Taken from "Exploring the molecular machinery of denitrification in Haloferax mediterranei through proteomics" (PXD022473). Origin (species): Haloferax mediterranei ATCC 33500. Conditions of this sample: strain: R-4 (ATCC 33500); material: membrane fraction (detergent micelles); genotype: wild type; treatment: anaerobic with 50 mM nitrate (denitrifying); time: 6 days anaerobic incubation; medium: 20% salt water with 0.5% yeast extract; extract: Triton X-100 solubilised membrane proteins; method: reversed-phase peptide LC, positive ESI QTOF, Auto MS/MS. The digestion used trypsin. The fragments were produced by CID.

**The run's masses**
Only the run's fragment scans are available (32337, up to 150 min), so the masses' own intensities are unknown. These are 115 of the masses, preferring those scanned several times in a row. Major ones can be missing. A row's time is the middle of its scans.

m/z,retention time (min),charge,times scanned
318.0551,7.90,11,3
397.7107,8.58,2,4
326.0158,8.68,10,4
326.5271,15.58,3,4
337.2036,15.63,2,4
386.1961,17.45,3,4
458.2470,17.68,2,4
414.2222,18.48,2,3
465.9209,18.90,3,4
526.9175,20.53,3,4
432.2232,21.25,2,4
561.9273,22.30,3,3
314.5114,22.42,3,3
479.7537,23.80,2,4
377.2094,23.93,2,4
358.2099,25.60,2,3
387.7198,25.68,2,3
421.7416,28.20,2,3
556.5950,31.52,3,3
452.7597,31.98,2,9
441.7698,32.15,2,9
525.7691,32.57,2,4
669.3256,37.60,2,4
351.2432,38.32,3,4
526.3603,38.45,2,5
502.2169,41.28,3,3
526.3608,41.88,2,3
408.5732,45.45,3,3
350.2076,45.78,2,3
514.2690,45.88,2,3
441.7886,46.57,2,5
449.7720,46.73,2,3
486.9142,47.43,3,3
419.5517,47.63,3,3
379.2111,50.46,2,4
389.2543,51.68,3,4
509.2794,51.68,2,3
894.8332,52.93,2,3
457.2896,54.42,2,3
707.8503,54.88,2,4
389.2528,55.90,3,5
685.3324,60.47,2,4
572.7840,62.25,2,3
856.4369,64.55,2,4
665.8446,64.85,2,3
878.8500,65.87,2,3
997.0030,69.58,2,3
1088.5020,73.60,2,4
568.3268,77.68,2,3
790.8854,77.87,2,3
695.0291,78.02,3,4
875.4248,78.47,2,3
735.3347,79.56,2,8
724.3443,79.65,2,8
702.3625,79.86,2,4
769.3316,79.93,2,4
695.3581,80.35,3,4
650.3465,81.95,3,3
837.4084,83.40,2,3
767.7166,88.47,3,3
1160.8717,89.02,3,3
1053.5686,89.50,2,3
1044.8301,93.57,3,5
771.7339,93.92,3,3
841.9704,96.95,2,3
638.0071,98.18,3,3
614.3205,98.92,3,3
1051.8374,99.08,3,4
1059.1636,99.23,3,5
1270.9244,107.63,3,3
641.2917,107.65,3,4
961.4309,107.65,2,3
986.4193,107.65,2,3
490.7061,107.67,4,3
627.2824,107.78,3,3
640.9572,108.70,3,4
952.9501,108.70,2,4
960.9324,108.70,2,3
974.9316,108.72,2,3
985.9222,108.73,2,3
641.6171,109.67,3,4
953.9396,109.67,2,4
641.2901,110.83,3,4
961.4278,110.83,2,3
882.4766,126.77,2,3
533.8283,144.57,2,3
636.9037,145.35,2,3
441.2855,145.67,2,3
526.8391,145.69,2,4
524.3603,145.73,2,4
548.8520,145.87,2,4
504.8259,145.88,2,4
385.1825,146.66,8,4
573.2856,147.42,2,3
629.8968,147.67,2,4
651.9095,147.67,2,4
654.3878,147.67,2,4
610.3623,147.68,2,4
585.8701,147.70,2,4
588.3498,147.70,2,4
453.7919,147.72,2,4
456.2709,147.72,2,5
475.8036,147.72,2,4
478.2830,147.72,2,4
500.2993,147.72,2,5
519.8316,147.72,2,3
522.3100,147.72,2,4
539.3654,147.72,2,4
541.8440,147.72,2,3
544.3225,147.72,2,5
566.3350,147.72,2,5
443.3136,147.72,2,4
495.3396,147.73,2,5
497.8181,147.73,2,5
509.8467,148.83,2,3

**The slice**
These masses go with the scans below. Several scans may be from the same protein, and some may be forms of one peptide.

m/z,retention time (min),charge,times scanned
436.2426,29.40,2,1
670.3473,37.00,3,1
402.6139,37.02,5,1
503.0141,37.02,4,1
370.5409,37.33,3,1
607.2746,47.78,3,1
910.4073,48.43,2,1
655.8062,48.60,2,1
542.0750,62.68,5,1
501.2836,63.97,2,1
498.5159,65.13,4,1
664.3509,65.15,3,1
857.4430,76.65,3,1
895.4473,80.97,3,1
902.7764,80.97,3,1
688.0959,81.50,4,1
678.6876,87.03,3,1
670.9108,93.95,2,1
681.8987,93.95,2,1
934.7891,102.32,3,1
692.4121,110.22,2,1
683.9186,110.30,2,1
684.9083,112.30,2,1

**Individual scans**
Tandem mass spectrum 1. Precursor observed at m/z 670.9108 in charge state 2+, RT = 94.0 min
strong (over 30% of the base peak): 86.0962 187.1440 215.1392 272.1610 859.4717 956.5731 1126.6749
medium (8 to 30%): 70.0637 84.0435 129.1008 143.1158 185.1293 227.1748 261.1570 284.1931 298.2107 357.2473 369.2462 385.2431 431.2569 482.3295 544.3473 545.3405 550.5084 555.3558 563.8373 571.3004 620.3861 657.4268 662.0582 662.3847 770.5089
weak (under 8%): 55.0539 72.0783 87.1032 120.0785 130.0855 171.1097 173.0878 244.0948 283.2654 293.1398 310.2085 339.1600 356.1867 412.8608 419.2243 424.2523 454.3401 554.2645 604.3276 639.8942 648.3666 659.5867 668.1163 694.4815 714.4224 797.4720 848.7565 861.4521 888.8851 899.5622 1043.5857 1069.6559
Call: TLGIGELIIAVNK, probability 99%
From: Elongation factor 1-alpha (tef1A, I3R1H3)
Fragment ions: y2 +NK (261.1570); y4 +AV (431.2569); y5 +I (544.3473); y6 +I (657.4268); y7 +L (770.5089); y8 +E (899.5622); y9 +G (956.5731); y10 +I (1069.6559); y11 +G (1126.6749); y11²⁺ (563.8373); y12²⁺ +L (620.3861); b2 +TL (215.1392); b3 +G (272.1610); b4 +I (385.2431); b6 +GE (571.3004); b8 +LI (797.4720); y1-H2O (129.1008); y1-NH3 (130.0855); b5-H2O (424.2523); a2 (187.1440); a4 (357.2473); prec-NH3²⁺ (662.3847); int IA (185.1293); int LI (227.1748); int LGI (284.1931); int IIA (298.2107); immonium V (72.0783); immonium E-H2O (84.0435); immonium L/I (86.0962)

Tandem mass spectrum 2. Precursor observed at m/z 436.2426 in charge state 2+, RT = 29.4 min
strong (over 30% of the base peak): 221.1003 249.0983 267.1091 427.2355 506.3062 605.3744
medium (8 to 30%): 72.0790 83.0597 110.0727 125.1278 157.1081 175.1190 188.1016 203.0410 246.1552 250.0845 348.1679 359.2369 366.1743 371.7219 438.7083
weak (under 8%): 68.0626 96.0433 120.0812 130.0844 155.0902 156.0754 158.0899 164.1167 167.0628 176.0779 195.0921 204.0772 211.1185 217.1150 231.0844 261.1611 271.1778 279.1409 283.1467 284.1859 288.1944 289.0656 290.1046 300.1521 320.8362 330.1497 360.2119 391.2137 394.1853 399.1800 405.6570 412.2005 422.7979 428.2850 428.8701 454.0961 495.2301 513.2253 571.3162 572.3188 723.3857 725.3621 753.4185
Call: EHVFLAR, probability 99%
From: Elongation factor 1-alpha (tef1A, I3R1H3)
Fragment ions: y1 +R (175.1190); y2 +A (246.1552); y3 +L (359.2369); y4 +F (506.3062); y5 +V (605.3744); y6²⁺ +H (371.7219); b2 +EH (267.1091); b3 +V (366.1743); y1-H2O (157.1081); y1-NH3 (158.0899); b2-H2O (249.0983); b3-H2O (348.1679); b4-H2O (495.2301); prec-H2O²⁺ (427.2355); int FL (261.1611); immonium V (72.0790); immonium H (110.0727); immonium F (120.0812)

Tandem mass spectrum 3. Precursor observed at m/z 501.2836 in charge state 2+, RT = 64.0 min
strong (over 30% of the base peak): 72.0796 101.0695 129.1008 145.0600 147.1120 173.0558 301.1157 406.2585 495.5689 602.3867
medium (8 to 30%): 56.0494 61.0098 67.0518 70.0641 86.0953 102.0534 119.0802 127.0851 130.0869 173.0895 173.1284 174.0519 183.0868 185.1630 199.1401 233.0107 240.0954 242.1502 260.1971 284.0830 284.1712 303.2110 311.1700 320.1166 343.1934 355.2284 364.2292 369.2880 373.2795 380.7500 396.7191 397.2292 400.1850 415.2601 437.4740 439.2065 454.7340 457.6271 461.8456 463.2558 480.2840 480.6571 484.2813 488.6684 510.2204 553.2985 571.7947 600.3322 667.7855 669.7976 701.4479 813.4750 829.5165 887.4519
Call: [Carbamyl]-EQVTQLLK, probability 90%
From: Elongation factor 1-alpha (tef1A, I3R1H3)
Fragment ions: y1 +K (147.1120); y2 +L (260.1971); y3 +L (373.2795); y5 +TQ (602.3867); y6 +V (701.4479); y7 +Q (829.5165); y7²⁺ (415.2601); b1 +[Carbamyl]-E (173.0558); b2 +Q (301.1157); b3 +V (400.1850); y1-H2O (129.1008); y1-NH3 (130.0869); y7-H2O²⁺ (406.2585); b2-NH3 (284.0830); a1 (145.0600); int QL (242.1502); immonium V (72.0796); immonium L/I (86.0953); immonium Q (101.0695); immonium E (102.0534)

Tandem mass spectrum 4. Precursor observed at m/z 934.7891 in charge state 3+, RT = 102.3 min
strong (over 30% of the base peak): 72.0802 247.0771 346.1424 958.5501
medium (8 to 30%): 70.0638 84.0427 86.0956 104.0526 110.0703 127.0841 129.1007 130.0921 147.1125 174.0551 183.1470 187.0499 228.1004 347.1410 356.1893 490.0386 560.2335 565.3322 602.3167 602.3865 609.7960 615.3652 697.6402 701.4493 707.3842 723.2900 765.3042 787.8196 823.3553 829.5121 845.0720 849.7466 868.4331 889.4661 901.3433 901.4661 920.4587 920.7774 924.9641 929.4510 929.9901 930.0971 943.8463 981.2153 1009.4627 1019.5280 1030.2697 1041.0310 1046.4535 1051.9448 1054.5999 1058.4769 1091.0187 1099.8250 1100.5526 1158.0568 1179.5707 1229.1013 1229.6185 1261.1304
Relative to scan 3, this peptide measures about 1800.79 Da heavier. The peaks in common include that scan's y1, y5, y6 and y7.
Call: MDVVDYSEDKYNDVK[Carbamyl]EQVTQLLK, probability 85%
From: Elongation factor 1-alpha (tef1A, I3R1H3)
Fragment ions: y1 +K (147.1125); y5 (602.3865); y6 +V (701.4493); y7 +Q (829.5121); y8 +E (958.5501); y9²⁺ +K[Carbamyl] (565.3322); y19²⁺ (1179.5707); y20²⁺ +V (1229.1013); b2 +MD (247.0771); b3 +V (346.1424); b5 +VD (560.2335); b6 +Y (723.2900); b13²⁺ (787.8196); y1-H2O (129.1007); immonium V (72.0802); immonium L/I (86.0956); immonium M (104.0526)

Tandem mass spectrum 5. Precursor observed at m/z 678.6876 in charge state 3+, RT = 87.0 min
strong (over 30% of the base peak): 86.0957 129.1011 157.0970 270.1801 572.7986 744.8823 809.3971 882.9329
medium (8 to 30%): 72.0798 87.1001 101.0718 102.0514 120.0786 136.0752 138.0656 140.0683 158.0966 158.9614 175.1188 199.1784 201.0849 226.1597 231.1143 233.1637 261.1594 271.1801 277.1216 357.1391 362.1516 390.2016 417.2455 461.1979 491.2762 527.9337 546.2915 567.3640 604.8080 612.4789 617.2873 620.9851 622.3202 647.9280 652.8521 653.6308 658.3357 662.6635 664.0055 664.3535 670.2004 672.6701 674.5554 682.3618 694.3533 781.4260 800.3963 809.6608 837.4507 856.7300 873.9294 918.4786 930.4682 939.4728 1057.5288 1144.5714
Call: [Carbamyl]-LLFETGSVPEHVIEQHR, probability 85%
From: Elongation factor 1-alpha (tef1A, I3R1H3)
Fragment ions: y1 +R (175.1188); y5 (682.3618); y6 +V (781.4260); y7 +H (918.4786); y9 +PE (1144.5714); y9²⁺ (572.7986); y10²⁺ +V (622.3202); y12²⁺ +GS (694.3533); y13²⁺ +T (744.8823); y14²⁺ +E (809.3971); y15²⁺ +F (882.9329); y16²⁺ +L (939.4728); b1 +[Carbamyl]-L (157.0970); b2 +L (270.1801); b3 +F (417.2455); b4 +E (546.2915); b16²⁺ (930.4682); y5-H2O (664.3535); y14-H2O²⁺ (800.3963); y15-H2O²⁺ (873.9294); a1 (129.1011); prec-H2O³⁺ (672.6701); int LF-CO (233.1637); int LF (261.1594); int LFE (390.2016); immonium V (72.0798); immonium L/I (86.0957); immonium Q (101.0718); immonium F (120.0786); immonium L/I+i (87.1001)

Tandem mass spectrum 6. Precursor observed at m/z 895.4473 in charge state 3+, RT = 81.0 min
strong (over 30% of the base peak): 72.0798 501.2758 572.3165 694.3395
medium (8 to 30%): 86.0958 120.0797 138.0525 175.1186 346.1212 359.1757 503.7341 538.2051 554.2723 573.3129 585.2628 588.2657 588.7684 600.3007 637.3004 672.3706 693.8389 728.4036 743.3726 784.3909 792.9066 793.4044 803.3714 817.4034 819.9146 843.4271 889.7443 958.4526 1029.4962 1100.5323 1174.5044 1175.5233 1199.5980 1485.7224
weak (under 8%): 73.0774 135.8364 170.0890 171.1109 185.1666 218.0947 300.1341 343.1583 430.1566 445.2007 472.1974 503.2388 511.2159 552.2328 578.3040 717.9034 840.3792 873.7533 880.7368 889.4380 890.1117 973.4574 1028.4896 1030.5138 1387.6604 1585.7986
Call: NMITGASQADNAVLVVAADDGVAPQTR, probability 90%
From: Elongation factor 1-alpha (tef1A, I3R1H3)
Fragment ions: y1 +R (175.1186); y4 +PQT (501.2758); y5 +A (572.3165); y7 +GV (728.4036); y8 +D (843.4271); y9 +D (958.4526); y10 +A (1029.4962); y11 +A (1100.5323); y12 +V (1199.5980); y12²⁺ (600.3007); b3 +NMI (359.1757); b8 (803.3714); b12 (1174.5044); b15 +VLV (1485.7224); a2 (218.0947); prec-H2O³⁺ (889.4380); int AV (171.1109); int DGVA (343.1583); immonium V (72.0798); immonium L/I (86.0958)

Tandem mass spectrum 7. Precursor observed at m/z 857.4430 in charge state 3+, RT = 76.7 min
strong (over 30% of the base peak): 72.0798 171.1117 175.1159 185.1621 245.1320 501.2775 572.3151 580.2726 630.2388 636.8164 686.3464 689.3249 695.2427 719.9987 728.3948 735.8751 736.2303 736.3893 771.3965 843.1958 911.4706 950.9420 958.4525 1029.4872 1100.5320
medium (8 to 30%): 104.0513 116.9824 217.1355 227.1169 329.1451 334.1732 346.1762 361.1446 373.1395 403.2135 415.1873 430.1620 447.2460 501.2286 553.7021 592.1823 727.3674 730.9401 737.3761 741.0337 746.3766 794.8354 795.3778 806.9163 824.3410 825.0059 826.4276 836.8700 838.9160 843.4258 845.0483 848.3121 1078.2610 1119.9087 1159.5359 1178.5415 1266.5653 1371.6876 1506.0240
Against scan 6, the neutral mass is about 114.01 Da lighter. Shared peaks include that scan's y1, y4, y5, y7, y8, y9, y10 and y11. Moved by the same mass: that scan's b15 to 1371.6876 (b14 here).
Call: MITGASQADNAVLVVAADDGVAPQTR, probability 90%
From: Elongation factor 1-alpha (tef1A, I3R1H3)
Fragment ions: y1 +R (175.1159); y4 +PQT (501.2775); y5 +A (572.3151); y7 +GV (728.3948); y8 +D (843.4258); y9 +D (958.4525); y10 +A (1029.4872); y11 +A (1100.5320); b2 +MI (245.1320); b3 +T (346.1762); b7 (689.3249); b12 (1159.5359); b14 +LV (1371.6876); b2-H2O (227.1169); a2 (217.1355); immonium V (72.0798); immonium M (104.0513)

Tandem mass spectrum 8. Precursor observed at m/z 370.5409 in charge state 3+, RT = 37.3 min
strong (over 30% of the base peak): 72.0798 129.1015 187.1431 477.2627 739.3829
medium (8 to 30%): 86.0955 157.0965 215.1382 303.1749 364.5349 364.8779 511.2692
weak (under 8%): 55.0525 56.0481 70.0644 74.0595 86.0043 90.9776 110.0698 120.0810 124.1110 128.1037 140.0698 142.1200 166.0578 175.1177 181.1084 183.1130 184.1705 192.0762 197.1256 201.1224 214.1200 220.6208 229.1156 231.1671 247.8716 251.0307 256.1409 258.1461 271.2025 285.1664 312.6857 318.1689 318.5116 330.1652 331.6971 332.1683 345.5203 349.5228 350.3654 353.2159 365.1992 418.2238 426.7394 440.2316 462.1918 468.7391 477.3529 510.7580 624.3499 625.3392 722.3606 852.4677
Call: GVTIDIAHQR, probability 99%
From: a variant or close relative of Elongation factor 1-alpha (tef1A, I3R1H3)
Fragment ions: y1 +R (175.1177); y2 +Q (303.1749); y3 +H (440.2316); y3²⁺ (220.6208); y4 +A (511.2692); y4²⁺ (256.1409); y5 +I (624.3499); y5²⁺ (312.6857); y6 +D (739.3829); y7 +I (852.4677); y7²⁺ (426.7394); y8²⁺ +T (477.2627); y8³⁺ (318.5116); b2 +GV (157.0965); b3 +T (258.1461); y2-H2O (285.1664); y6-NH3 (722.3606); y7-NH3²⁺ (418.2238); b4-H2O (353.2159); a2 (129.1015); prec-H2O³⁺ (364.5349); int VT-H2O (183.1130); int TI-CO (187.1431); int VT (201.1224); int TI (215.1382); int ID (229.1156); int TID (330.1652); immonium V (72.0798); immonium T (74.0595); immonium L/I (86.0955); immonium H (110.0698)

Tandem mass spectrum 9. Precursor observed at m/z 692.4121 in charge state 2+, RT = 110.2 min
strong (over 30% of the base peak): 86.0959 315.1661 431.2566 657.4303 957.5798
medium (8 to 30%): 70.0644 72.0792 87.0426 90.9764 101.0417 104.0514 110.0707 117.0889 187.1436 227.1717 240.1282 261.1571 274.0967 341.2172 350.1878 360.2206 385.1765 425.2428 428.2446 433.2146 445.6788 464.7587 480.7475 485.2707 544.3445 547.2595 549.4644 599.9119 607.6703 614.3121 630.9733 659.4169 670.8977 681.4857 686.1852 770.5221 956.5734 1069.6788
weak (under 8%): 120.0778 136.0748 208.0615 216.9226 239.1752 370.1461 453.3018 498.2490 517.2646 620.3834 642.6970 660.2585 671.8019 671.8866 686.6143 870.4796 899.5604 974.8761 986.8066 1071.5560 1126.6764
Compared with scan 1, this peptide measures about 43.00 Da heavier. Recurring here: that scan's y5, y6, y7, y8, y9, y10, y11 and y12²⁺. Shifted by that mass: that scan's b3 to 315.1661, b4 to 428.2446, b6 to 614.3121.
Call: [Carbamyl]-TLGIGELIIAVNK, probability 90%
From: Elongation factor 1-alpha (tef1A, I3R1H3)
Fragment ions: y2 +NK (261.1571); y3 +V (360.2206); y4 +A (431.2566); y5 +I (544.3445); y6 +I (657.4303); y7 +L (770.5221); y8 +E (899.5604); y9 +G (956.5734); y10 +I (1069.6788); y11 +G (1126.6764); y12²⁺ +L (620.3834); b3 +[Carbamyl]-TLG (315.1661); b4 +I (428.2446); b5 +G (485.2707); b6 +E (614.3121); int LGIG (341.2172); immonium V (72.0792); immonium L/I (86.0959); y9+i (957.5798)

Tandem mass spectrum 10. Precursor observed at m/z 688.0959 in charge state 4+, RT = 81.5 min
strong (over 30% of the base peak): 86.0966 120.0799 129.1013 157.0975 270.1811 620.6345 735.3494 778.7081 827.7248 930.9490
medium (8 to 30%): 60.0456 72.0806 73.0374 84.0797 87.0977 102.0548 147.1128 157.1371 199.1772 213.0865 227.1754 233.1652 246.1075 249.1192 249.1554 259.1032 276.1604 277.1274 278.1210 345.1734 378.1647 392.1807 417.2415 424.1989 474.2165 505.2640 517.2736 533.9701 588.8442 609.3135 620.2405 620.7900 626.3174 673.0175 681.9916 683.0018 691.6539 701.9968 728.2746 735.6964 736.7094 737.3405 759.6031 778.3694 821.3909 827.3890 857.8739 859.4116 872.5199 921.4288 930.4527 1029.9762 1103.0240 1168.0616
Call: [Carbamyl]-LLFETGSVPEHVIEQHREEAEEK, probability 30%
From: Elongation factor 1-alpha (tef1A, I3R1H3), if the peptide is right
Fragment ions: y1 +K (147.1128); y2 +E (276.1604); y15³⁺ (620.6345); y19³⁺ (735.3494); y20³⁺ +E (778.3694); y21³⁺ +F (827.3890); b1 +[Carbamyl]-L (157.0975); b2 +L (270.1811); b3 +F (417.2415); b16²⁺ (930.4527); y15-H2O²⁺ (921.4288); a1 (129.1013); int TGS (246.1075); int TGSV (345.1734); int FET (378.1647); immonium S (60.0456); immonium V (72.0806); immonium K-NH3 (84.0797); immonium L/I (86.0966); immonium E (102.0548); immonium F (120.0799); y21³⁺+i (827.7248); b16²⁺+i (930.9490)

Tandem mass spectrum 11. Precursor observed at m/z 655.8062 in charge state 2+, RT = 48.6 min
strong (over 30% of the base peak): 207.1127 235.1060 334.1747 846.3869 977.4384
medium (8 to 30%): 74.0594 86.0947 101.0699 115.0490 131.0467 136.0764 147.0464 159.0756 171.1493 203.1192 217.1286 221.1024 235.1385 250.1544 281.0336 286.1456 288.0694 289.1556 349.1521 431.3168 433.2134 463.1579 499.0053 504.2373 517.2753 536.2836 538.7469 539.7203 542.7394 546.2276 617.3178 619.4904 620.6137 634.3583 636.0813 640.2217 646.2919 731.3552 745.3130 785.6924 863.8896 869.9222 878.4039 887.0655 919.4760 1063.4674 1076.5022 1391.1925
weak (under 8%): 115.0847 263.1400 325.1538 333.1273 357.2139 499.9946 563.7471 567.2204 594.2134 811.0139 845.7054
Call: AYVMDNLAEER, probability 99%
From: Elongation factor 1-alpha (tef1A, I3R1H3)
Fragment ions: y4 (504.2373); y5 +L (617.3178); y6 +N (731.3552); y7 +D (846.3869); y8 +M (977.4384); y9 +V (1076.5022); y9²⁺ (538.7469); b2 +AY (235.1060); b3 +V (334.1747); b8 (878.4039); y2-H2O (286.1456); a2 (207.1127); immonium L/I (86.0947); immonium Y (136.0764)

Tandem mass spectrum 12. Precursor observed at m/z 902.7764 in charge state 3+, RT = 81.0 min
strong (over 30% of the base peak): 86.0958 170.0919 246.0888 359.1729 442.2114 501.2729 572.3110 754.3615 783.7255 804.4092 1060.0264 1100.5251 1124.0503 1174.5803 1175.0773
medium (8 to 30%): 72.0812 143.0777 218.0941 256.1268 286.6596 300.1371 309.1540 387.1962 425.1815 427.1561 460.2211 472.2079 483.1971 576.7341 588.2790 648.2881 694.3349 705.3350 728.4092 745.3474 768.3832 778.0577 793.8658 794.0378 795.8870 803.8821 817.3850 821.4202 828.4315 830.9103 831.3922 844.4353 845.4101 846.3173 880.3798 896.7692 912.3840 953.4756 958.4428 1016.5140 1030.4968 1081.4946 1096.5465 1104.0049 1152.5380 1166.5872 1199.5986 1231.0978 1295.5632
Call: NMITGASQADNAVLVVAADDGVAPQTR plus a sodium ion in place of a proton (+21.982 Da), site not determined, probability 40%
From: Elongation factor 1-alpha (tef1A, I3R1H3), if the peptide is right
Fragment ions: y4 (501.2729); y5 +A (572.3110); y5²⁺ (286.6596); y7 +GV (728.4092); y9 +DD (958.4428); y11 +AA (1100.5251); y12 +V (1199.5986); y20²⁺ (1016.5140); y21²⁺ +S (1060.0264); y23²⁺ +GA (1124.0503); y24²⁺ +T (1174.5803); y25²⁺ +I (1231.0978); b2 +NM (246.0888); b3 +I (359.1729); b4 +T (460.2211); b6 +GA (588.2790); b13 (1295.5632); y3-NH3 (387.1962); b4-H2O (442.2114); a2 (218.0941); prec-H2O³⁺ (896.7692); immonium V (72.0812); immonium L/I (86.0958); y24²⁺+i (1175.0773)

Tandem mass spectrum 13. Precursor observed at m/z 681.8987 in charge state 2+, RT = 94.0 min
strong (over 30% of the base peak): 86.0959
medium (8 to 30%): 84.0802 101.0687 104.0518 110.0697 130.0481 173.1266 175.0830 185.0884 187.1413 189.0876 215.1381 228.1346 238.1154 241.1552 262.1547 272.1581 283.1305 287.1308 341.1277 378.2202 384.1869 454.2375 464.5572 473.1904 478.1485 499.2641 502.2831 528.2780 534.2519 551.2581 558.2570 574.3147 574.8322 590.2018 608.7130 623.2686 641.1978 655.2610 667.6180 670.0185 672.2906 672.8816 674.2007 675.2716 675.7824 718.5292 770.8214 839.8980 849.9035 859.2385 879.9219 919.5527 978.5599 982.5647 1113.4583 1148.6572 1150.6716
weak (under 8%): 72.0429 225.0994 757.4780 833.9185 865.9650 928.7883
Call: unassigned

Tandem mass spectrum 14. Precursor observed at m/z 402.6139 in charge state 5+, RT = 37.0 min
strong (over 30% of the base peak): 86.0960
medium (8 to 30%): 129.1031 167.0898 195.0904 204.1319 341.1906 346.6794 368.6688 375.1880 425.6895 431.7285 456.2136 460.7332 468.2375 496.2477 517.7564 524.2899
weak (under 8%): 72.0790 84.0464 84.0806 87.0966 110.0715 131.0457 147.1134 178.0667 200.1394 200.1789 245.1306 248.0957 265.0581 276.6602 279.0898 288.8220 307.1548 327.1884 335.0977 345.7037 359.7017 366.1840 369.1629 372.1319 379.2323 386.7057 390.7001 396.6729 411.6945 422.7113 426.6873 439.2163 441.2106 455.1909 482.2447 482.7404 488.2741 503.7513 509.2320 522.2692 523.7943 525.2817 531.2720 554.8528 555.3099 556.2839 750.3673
Call: [Carbamyl]-SDKPHQNLAIIGHVDHGK, probability 60%; or SDK[Carbamyl]PHQNLAIIGHVDHGK, probability 20%
From: Elongation factor 1-alpha (tef1A, I3R1H3), if the peptide is right
Fragment ions (first sequence): y1 +K (147.1134); y2 +G (204.1319); y3 +H (341.1906); y4 +D (456.2136); y6²⁺ +HV (346.6794); y7²⁺ +G (375.1880); y8²⁺ +I (431.7285); y9²⁺ +I (488.2741); y10²⁺ +A (523.7943); b1 +[Carbamyl]-S (131.0457); b6²⁺ (368.6688); b7²⁺ +N (425.6895); b8²⁺ +L (482.2447); b9²⁺ +A (517.7564); y1-H2O (129.1031); y7-H2O²⁺ (366.1840); b9-NH3²⁺ (509.2320); immonium V (72.0790); immonium K-NH3 (84.0806); immonium L/I (86.0960); immonium H (110.0715)

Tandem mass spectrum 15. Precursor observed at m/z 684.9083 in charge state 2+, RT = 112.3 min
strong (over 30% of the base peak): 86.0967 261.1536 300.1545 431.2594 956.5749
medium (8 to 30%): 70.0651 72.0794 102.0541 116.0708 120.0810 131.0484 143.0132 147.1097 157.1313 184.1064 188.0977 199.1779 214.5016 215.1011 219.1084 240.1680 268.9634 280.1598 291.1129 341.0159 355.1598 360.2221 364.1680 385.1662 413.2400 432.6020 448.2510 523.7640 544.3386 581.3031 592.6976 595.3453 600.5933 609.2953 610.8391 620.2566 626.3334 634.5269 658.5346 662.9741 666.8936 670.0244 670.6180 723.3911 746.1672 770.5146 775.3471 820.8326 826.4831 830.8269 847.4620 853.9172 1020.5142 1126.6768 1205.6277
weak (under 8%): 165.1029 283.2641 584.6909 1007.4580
Relative to scan 1, this peptide measures about 28.00 Da heavier. The peaks in common include scan 1's y2, y4, y5, y7, y9 and y11. Moved by the same mass: that scan's b3 to 300.1545, b4 to 413.2400.
Call: [Formyl]-TLGIGELIIAVNK, probability 90%
From: Elongation factor 1-alpha (tef1A, I3R1H3)
Fragment ions: y2 +NK (261.1536); y3 +V (360.2221); y4 +A (431.2594); y5 +I (544.3386); y7 +LI (770.5146); y9 +GE (956.5749); y11 +GI (1126.6768); b3 +[Formyl]-TLG (300.1545); b4 +I (413.2400); a1 (102.0541); immonium V (72.0794); immonium L/I (86.0967)

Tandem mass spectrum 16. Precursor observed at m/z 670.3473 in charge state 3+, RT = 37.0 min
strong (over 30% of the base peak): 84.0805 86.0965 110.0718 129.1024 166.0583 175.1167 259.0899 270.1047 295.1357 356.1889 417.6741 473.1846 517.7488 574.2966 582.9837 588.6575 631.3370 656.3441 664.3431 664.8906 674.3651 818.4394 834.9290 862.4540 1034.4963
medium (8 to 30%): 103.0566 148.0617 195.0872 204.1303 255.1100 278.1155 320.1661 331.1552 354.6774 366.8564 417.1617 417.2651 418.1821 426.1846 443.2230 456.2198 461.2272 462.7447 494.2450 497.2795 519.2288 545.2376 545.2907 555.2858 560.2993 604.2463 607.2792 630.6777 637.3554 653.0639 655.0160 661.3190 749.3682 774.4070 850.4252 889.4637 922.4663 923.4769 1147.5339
Call: SDK[Carbamyl]PHQNLAIIGHVDHGK, probability 55%; or [Carbamyl]-SDKPHQNLAIIGHVDHGK, probability 15%
From: Elongation factor 1-alpha (tef1A, I3R1H3), if the peptide is right
Fragment ions (first sequence): y2 +GK (204.1303); y4 +DH (456.2198); y5 +V (555.2858); y7 +GH (749.3682); y8 +I (862.4540); y12²⁺ (637.3554); y15²⁺ +PHQ (818.4394); b9 (1034.4963); b9²⁺ (517.7488); b10²⁺ +I (574.2966); b15²⁺ (834.9290); y1-H2O (129.1024); prec-H2O³⁺ (664.3431); immonium K-NH3 (84.0805); immonium L/I (86.0965); immonium H (110.0718)

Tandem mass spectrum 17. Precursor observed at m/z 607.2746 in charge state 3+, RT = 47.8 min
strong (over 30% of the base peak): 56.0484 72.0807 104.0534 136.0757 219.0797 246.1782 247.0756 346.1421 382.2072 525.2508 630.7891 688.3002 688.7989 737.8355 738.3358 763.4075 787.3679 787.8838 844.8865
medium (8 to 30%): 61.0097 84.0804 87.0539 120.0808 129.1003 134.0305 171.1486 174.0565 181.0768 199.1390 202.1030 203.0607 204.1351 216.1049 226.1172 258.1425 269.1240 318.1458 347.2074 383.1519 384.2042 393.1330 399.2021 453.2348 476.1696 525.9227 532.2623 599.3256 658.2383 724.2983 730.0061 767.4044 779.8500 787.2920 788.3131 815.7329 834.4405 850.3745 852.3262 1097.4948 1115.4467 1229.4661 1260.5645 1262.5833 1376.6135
Against scan 4, this peptide measures about 982.54 Da lighter. The peaks in common include that scan's b2 and b3. Shifted by that mass, divided by the ion's charge: scan 4's y19²⁺ to 688.3002 (y11²⁺ here), y20²⁺ to 737.8355 (y12²⁺ here).
Call: MDVVDYSEDKYNDVK, probability 99%
From: Elongation factor 1-alpha (tef1A, I3R1H3)
Fragment ions: y2 +VK (246.1782); y9 (1097.4948); y10 +Y (1260.5645); y10²⁺ (630.7891); y11²⁺ +D (688.3002); y12²⁺ +V (737.8355); y13²⁺ +V (787.3679); y13³⁺ (525.2508); y14²⁺ +D (844.8865); b2 +MD (247.0756); b3 +V (346.1421); y1-H2O (129.1003); a2 (219.0797); a3 (318.1458); immonium V (72.0807); immonium K-NH3 (84.0804); immonium N (87.0539); immonium M (104.0534); immonium Y (136.0757); y12²⁺+i (738.3358)

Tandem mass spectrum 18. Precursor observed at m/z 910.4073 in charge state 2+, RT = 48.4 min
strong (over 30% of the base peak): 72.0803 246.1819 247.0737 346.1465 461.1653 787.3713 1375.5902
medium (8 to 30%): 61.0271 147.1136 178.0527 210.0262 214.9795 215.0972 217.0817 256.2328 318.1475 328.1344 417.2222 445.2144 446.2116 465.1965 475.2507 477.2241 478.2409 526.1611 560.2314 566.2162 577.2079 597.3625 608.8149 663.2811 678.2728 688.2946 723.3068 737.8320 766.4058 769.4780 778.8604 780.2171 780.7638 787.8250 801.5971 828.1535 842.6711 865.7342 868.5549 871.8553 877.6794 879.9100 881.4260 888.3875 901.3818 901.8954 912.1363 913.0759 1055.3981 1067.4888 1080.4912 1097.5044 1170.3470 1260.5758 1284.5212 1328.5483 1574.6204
Same neutral mass as scan 17, at another charge. The peaks in common include that scan's b2, b3, y2, y9, y10, y11²⁺, y12²⁺ and y13²⁺.
Call: MDVVDYSEDKYNDVK, probability 99%
From: Elongation factor 1-alpha (tef1A, I3R1H3)
Fragment ions: y1 +K (147.1136); y2 +V (246.1819); y4 +ND (475.2507); y6 +KY (766.4058); y7 +D (881.4260); y9 +SE (1097.5044); y10 +Y (1260.5758); y11 +D (1375.5902); y11²⁺ (688.2946); y12²⁺ +V (737.8320); y13²⁺ +V (787.3713); b2 +MD (247.0737); b3 +V (346.1465); b4 +V (445.2144); b5 +D (560.2314); b6 +Y (723.3068); b13 (1574.6204); b13²⁺ (787.8250); y9-NH3 (1080.4912); y13-NH3²⁺ (778.8604); b3-H2O (328.1344); b11-NH3 (1328.5483); a3 (318.1475); prec-NH3²⁺ (901.8954); int SE (217.0817); int VDYS (465.1965); immonium V (72.0803)

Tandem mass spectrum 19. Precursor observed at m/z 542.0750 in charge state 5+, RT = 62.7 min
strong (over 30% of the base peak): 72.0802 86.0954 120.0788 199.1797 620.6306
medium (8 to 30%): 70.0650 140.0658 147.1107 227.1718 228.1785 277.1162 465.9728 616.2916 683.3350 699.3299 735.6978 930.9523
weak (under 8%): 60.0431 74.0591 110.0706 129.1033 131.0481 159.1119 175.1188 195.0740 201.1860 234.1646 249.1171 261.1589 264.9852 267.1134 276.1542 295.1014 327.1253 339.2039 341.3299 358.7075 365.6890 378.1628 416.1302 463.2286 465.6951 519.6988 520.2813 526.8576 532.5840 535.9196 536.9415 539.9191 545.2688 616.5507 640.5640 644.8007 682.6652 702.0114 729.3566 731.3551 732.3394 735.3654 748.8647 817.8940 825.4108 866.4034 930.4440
Call: LLFETGSVPEHVIEQHREEAEEK, probability 90%
From: Elongation factor 1-alpha (tef1A, I3R1H3)
Fragment ions: y1 +K (147.1107); y1²⁺ (74.0591); y2 +E (276.1542); y11²⁺ (699.3299); y12²⁺ +V (748.8647); y13³⁺ +H (545.2688); y15²⁺ +PE (930.4440); y15³⁺ (620.6306); y17³⁺ +SV (682.6652); y19³⁺ +TG (735.3654); b2 +LL (227.1718); a2 (199.1797); int LF (261.1589); int FE (277.1162); int FET (378.1628); int VPEH (463.2286); immonium S (60.0431); immonium P (70.0650); immonium V (72.0802); immonium L/I (86.0954); immonium H (110.0706); immonium F (120.0788); y15²⁺+i (930.9523)

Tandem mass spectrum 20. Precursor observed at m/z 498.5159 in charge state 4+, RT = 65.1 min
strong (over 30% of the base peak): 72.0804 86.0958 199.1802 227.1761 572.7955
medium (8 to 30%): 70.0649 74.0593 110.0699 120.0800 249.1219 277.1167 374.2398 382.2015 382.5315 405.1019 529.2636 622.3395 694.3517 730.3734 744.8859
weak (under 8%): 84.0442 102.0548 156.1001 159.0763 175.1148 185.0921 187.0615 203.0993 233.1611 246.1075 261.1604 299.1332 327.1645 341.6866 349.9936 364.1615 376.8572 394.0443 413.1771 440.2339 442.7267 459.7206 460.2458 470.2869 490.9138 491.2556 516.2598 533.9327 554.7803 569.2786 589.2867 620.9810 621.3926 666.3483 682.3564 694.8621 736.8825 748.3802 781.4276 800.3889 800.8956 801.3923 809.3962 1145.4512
Against scan 5, the neutral mass is about 43.01 Da lighter. Shared peaks include scan 5's y5, y6, y9²⁺, y12²⁺, y13²⁺ and y14²⁺. Shifted by that mass: that scan's b2 to 227.1761, b3 to 374.2398.
Call: LLFETGSVPEHVIEQHR, probability 99%
From: Elongation factor 1-alpha (tef1A, I3R1H3)
Fragment ions: y3 +QHR (440.2339); y4 +E (569.2786); y5 +I (682.3564); y5²⁺ (341.6866); y6 +V (781.4276); y9²⁺ +PEH (572.7955); y9³⁺ (382.2015); y10²⁺ +V (622.3395); y12²⁺ +GS (694.3517); y13²⁺ +T (744.8859); y14²⁺ +E (809.3962); b2 +LL (227.1761); b3 +F (374.2398); b7 (748.3802); y14-H2O²⁺ (800.3889); y14-NH3²⁺ (800.8956); b7-H2O (730.3734); a2 (199.1802); int TG (159.0763); int TGS (246.1075); int FE-CO (249.1219); int LF (261.1604); int FE (277.1167); int PEH (364.1615); immonium P (70.0649); immonium V (72.0804); immonium T (74.0593); immonium E-H2O (84.0442); immonium L/I (86.0958); immonium E (102.0548); immonium H (110.0699); immonium F (120.0800); y14-NH3²⁺+i (801.3923)

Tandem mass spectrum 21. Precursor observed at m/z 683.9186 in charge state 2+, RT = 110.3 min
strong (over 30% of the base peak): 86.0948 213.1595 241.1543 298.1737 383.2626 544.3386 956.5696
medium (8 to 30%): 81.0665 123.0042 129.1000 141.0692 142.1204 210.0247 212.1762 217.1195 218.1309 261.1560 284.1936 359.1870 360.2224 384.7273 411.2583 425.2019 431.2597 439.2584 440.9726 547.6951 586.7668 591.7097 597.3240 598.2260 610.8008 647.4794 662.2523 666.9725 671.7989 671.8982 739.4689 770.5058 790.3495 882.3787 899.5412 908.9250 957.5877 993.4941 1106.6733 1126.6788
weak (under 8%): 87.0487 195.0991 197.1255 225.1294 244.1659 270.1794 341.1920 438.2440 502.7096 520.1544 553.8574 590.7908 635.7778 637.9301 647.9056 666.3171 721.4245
Compared with scan 1, the neutral mass is about 26.02 Da heavier. Shared peaks include that scan's y2, y4, y5, y7, y9 and y11. Moved by the same mass: scan 1's b2 to 241.1543, b3 to 298.1737, b4 to 411.2583, b6 to 597.3240.
Call: [Delta:H(2)C(2)]-TLGIGELIIAVNK, probability 80%
From: Elongation factor 1-alpha (tef1A, I3R1H3), if the peptide is right
Fragment ions: y2 +NK (261.1560); y3 +V (360.2224); y4 +A (431.2597); y5 +I (544.3386); y7 +LI (770.5058); y8 +E (899.5412); y9 +G (956.5696); y11 +GI (1126.6788); b2 +[Delta:H(2)C(2)]-TL (241.1543); b3 +G (298.1737); b4 +I (411.2583); b6 +GE (597.3240); b11 (1106.6733); y1-H2O (129.1000); a2 (213.1595); a3 (270.1794); a4 (383.2626); int LGI (284.1936); immonium L/I (86.0948)

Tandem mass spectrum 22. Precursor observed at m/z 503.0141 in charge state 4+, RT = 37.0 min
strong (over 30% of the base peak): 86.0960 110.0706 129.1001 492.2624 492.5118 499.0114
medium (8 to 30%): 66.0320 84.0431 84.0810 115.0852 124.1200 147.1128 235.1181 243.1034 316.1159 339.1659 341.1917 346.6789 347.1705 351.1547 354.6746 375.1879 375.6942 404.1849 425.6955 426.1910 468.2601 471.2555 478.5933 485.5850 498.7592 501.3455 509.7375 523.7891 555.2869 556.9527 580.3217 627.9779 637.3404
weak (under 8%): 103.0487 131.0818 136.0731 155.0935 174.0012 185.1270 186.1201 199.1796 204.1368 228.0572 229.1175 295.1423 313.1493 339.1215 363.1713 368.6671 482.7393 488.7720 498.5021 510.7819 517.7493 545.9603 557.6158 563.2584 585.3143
Call: [Carbamyl]-SDKPHQNLAIIGHVDHGK, probability 35%; or SDK[Carbamyl]PHQNLAIIGHVDHGK, probability 35%
From: Elongation factor 1-alpha (tef1A, I3R1H3), if the peptide is right
Fragment ions (first sequence): y1 +K (147.1128); y2 +G (204.1368); y3 +H (341.1917); y5 +VD (555.2869); y6²⁺ +H (346.6789); y7²⁺ +G (375.1879); y10²⁺ +AII (523.7891); y11²⁺ +L (580.3217); y15³⁺ (545.9603); b6²⁺ (368.6671); b7²⁺ +N (425.6955); b9²⁺ +LA (517.7493); b13³⁺ (485.5850); b15³⁺ +VD (556.9527); y1-H2O (129.1001); b2-H2O (228.0572); a1 (103.0487); prec-H2O⁴⁺ (498.5021); prec-NH3⁴⁺ (498.7592); immonium Q-NH3 (84.0431); immonium K-NH3 (84.0810); immonium L/I (86.0960); immonium H (110.0706); prec-NH3⁴⁺+i (499.0114)

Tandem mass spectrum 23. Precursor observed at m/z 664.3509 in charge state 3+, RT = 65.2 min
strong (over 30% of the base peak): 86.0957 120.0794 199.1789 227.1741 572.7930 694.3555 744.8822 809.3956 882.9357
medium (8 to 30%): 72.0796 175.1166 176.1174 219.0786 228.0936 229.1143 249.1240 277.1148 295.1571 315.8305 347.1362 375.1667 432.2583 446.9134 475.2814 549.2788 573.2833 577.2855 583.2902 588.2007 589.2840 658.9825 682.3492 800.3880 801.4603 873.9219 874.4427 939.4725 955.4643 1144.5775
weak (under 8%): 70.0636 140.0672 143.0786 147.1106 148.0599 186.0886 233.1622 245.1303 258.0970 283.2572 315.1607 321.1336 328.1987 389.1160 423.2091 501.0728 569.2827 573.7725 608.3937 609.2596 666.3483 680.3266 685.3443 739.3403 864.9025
Same neutral mass as scan 20, in a different charge state and at about the same time. Recurring here: that scan's b2, y4, y5, y9²⁺, y12²⁺, y13²⁺ and y14²⁺.
Call: LLFETGSVPEHVIEQHR, probability 99%
From: Elongation factor 1-alpha (tef1A, I3R1H3)
Fragment ions: y1 +R (175.1166); y4 +EQH (569.2827); y5 +I (682.3492); y9 (1144.5775); y9²⁺ (572.7930); y12²⁺ +GSV (694.3555); y13²⁺ +T (744.8822); y14²⁺ +E (809.3956); y15²⁺ +F (882.9357); y16²⁺ +L (939.4725); b2 +LL (227.1741); y3-NH3 (423.2091); y12-H2O²⁺ (685.3443); y14-H2O²⁺ (800.3880); y15-H2O²⁺ (873.9219); a2 (199.1789); int FE-CO (249.1240); int FE (277.1148); immonium P (70.0636); immonium V (72.0796); immonium L/I (86.0957); immonium F (120.0794)

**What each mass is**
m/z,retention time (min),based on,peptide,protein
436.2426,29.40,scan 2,EHVFLAR,tef1A
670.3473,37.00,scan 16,SDK[Carbamyl]PHQNLAIIGHVDHGK (uncertain),"tef1A, if the peptide is right"
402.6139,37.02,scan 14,[Carbamyl]-SDKPHQNLAIIGHVDHGK (uncertain),"tef1A, if the peptide is right"
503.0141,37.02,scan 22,[Carbamyl]-SDKPHQNLAIIGHVDHGK (only a guess),"tef1A, if the peptide is right"
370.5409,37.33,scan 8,GVTIDIAHQR,a variant or close relative of tef1A
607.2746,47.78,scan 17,MDVVDYSEDKYNDVK,tef1A
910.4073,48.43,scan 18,MDVVDYSEDKYNDVK,tef1A
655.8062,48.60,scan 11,AYVMDNLAEER,tef1A
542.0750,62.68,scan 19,LLFETGSVPEHVIEQHREEAEEK,tef1A
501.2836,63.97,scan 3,[Carbamyl]-EQVTQLLK,tef1A
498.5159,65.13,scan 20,LLFETGSVPEHVIEQHR,tef1A
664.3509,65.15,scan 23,LLFETGSVPEHVIEQHR,tef1A
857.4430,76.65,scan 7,MITGASQADNAVLVVAADDGVAPQTR,tef1A
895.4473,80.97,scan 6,NMITGASQADNAVLVVAADDGVAPQTR,tef1A
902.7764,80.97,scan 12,"NMITGASQADNAVLVVAADDGVAPQTR and a sodium ion in place of a proton (+21.982 Da), position not fixed by the fragments (only a guess)","tef1A, if the peptide is right"
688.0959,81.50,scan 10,[Carbamyl]-LLFETGSVPEHVIEQHREEAEEK (only a guess),"tef1A, if the peptide is right"
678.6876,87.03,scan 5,[Carbamyl]-LLFETGSVPEHVIEQHR,tef1A
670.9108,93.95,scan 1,TLGIGELIIAVNK,tef1A
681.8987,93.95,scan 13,not assigned,-
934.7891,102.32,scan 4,MDVVDYSEDKYNDVK[Carbamyl]EQVTQLLK,tef1A
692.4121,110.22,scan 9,[Carbamyl]-TLGIGELIIAVNK,tef1A
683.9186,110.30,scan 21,[Delta:H(2)C(2)]-TLGIGELIIAVNK (uncertain),"tef1A, if the peptide is right"
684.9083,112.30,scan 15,[Formyl]-TLGIGELIIAVNK,tef1A

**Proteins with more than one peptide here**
- Scans 1, 2, 3, 4, 5, 6, 7, 8, 9, 11, 15, 17, 18, 19, 20 and 23: 11 peptides of Elongation factor 1-alpha (tef1A, I3R1H3) or of its close relatives. Scans 10, 12, 14, 16, 21 and 22 may belong here too.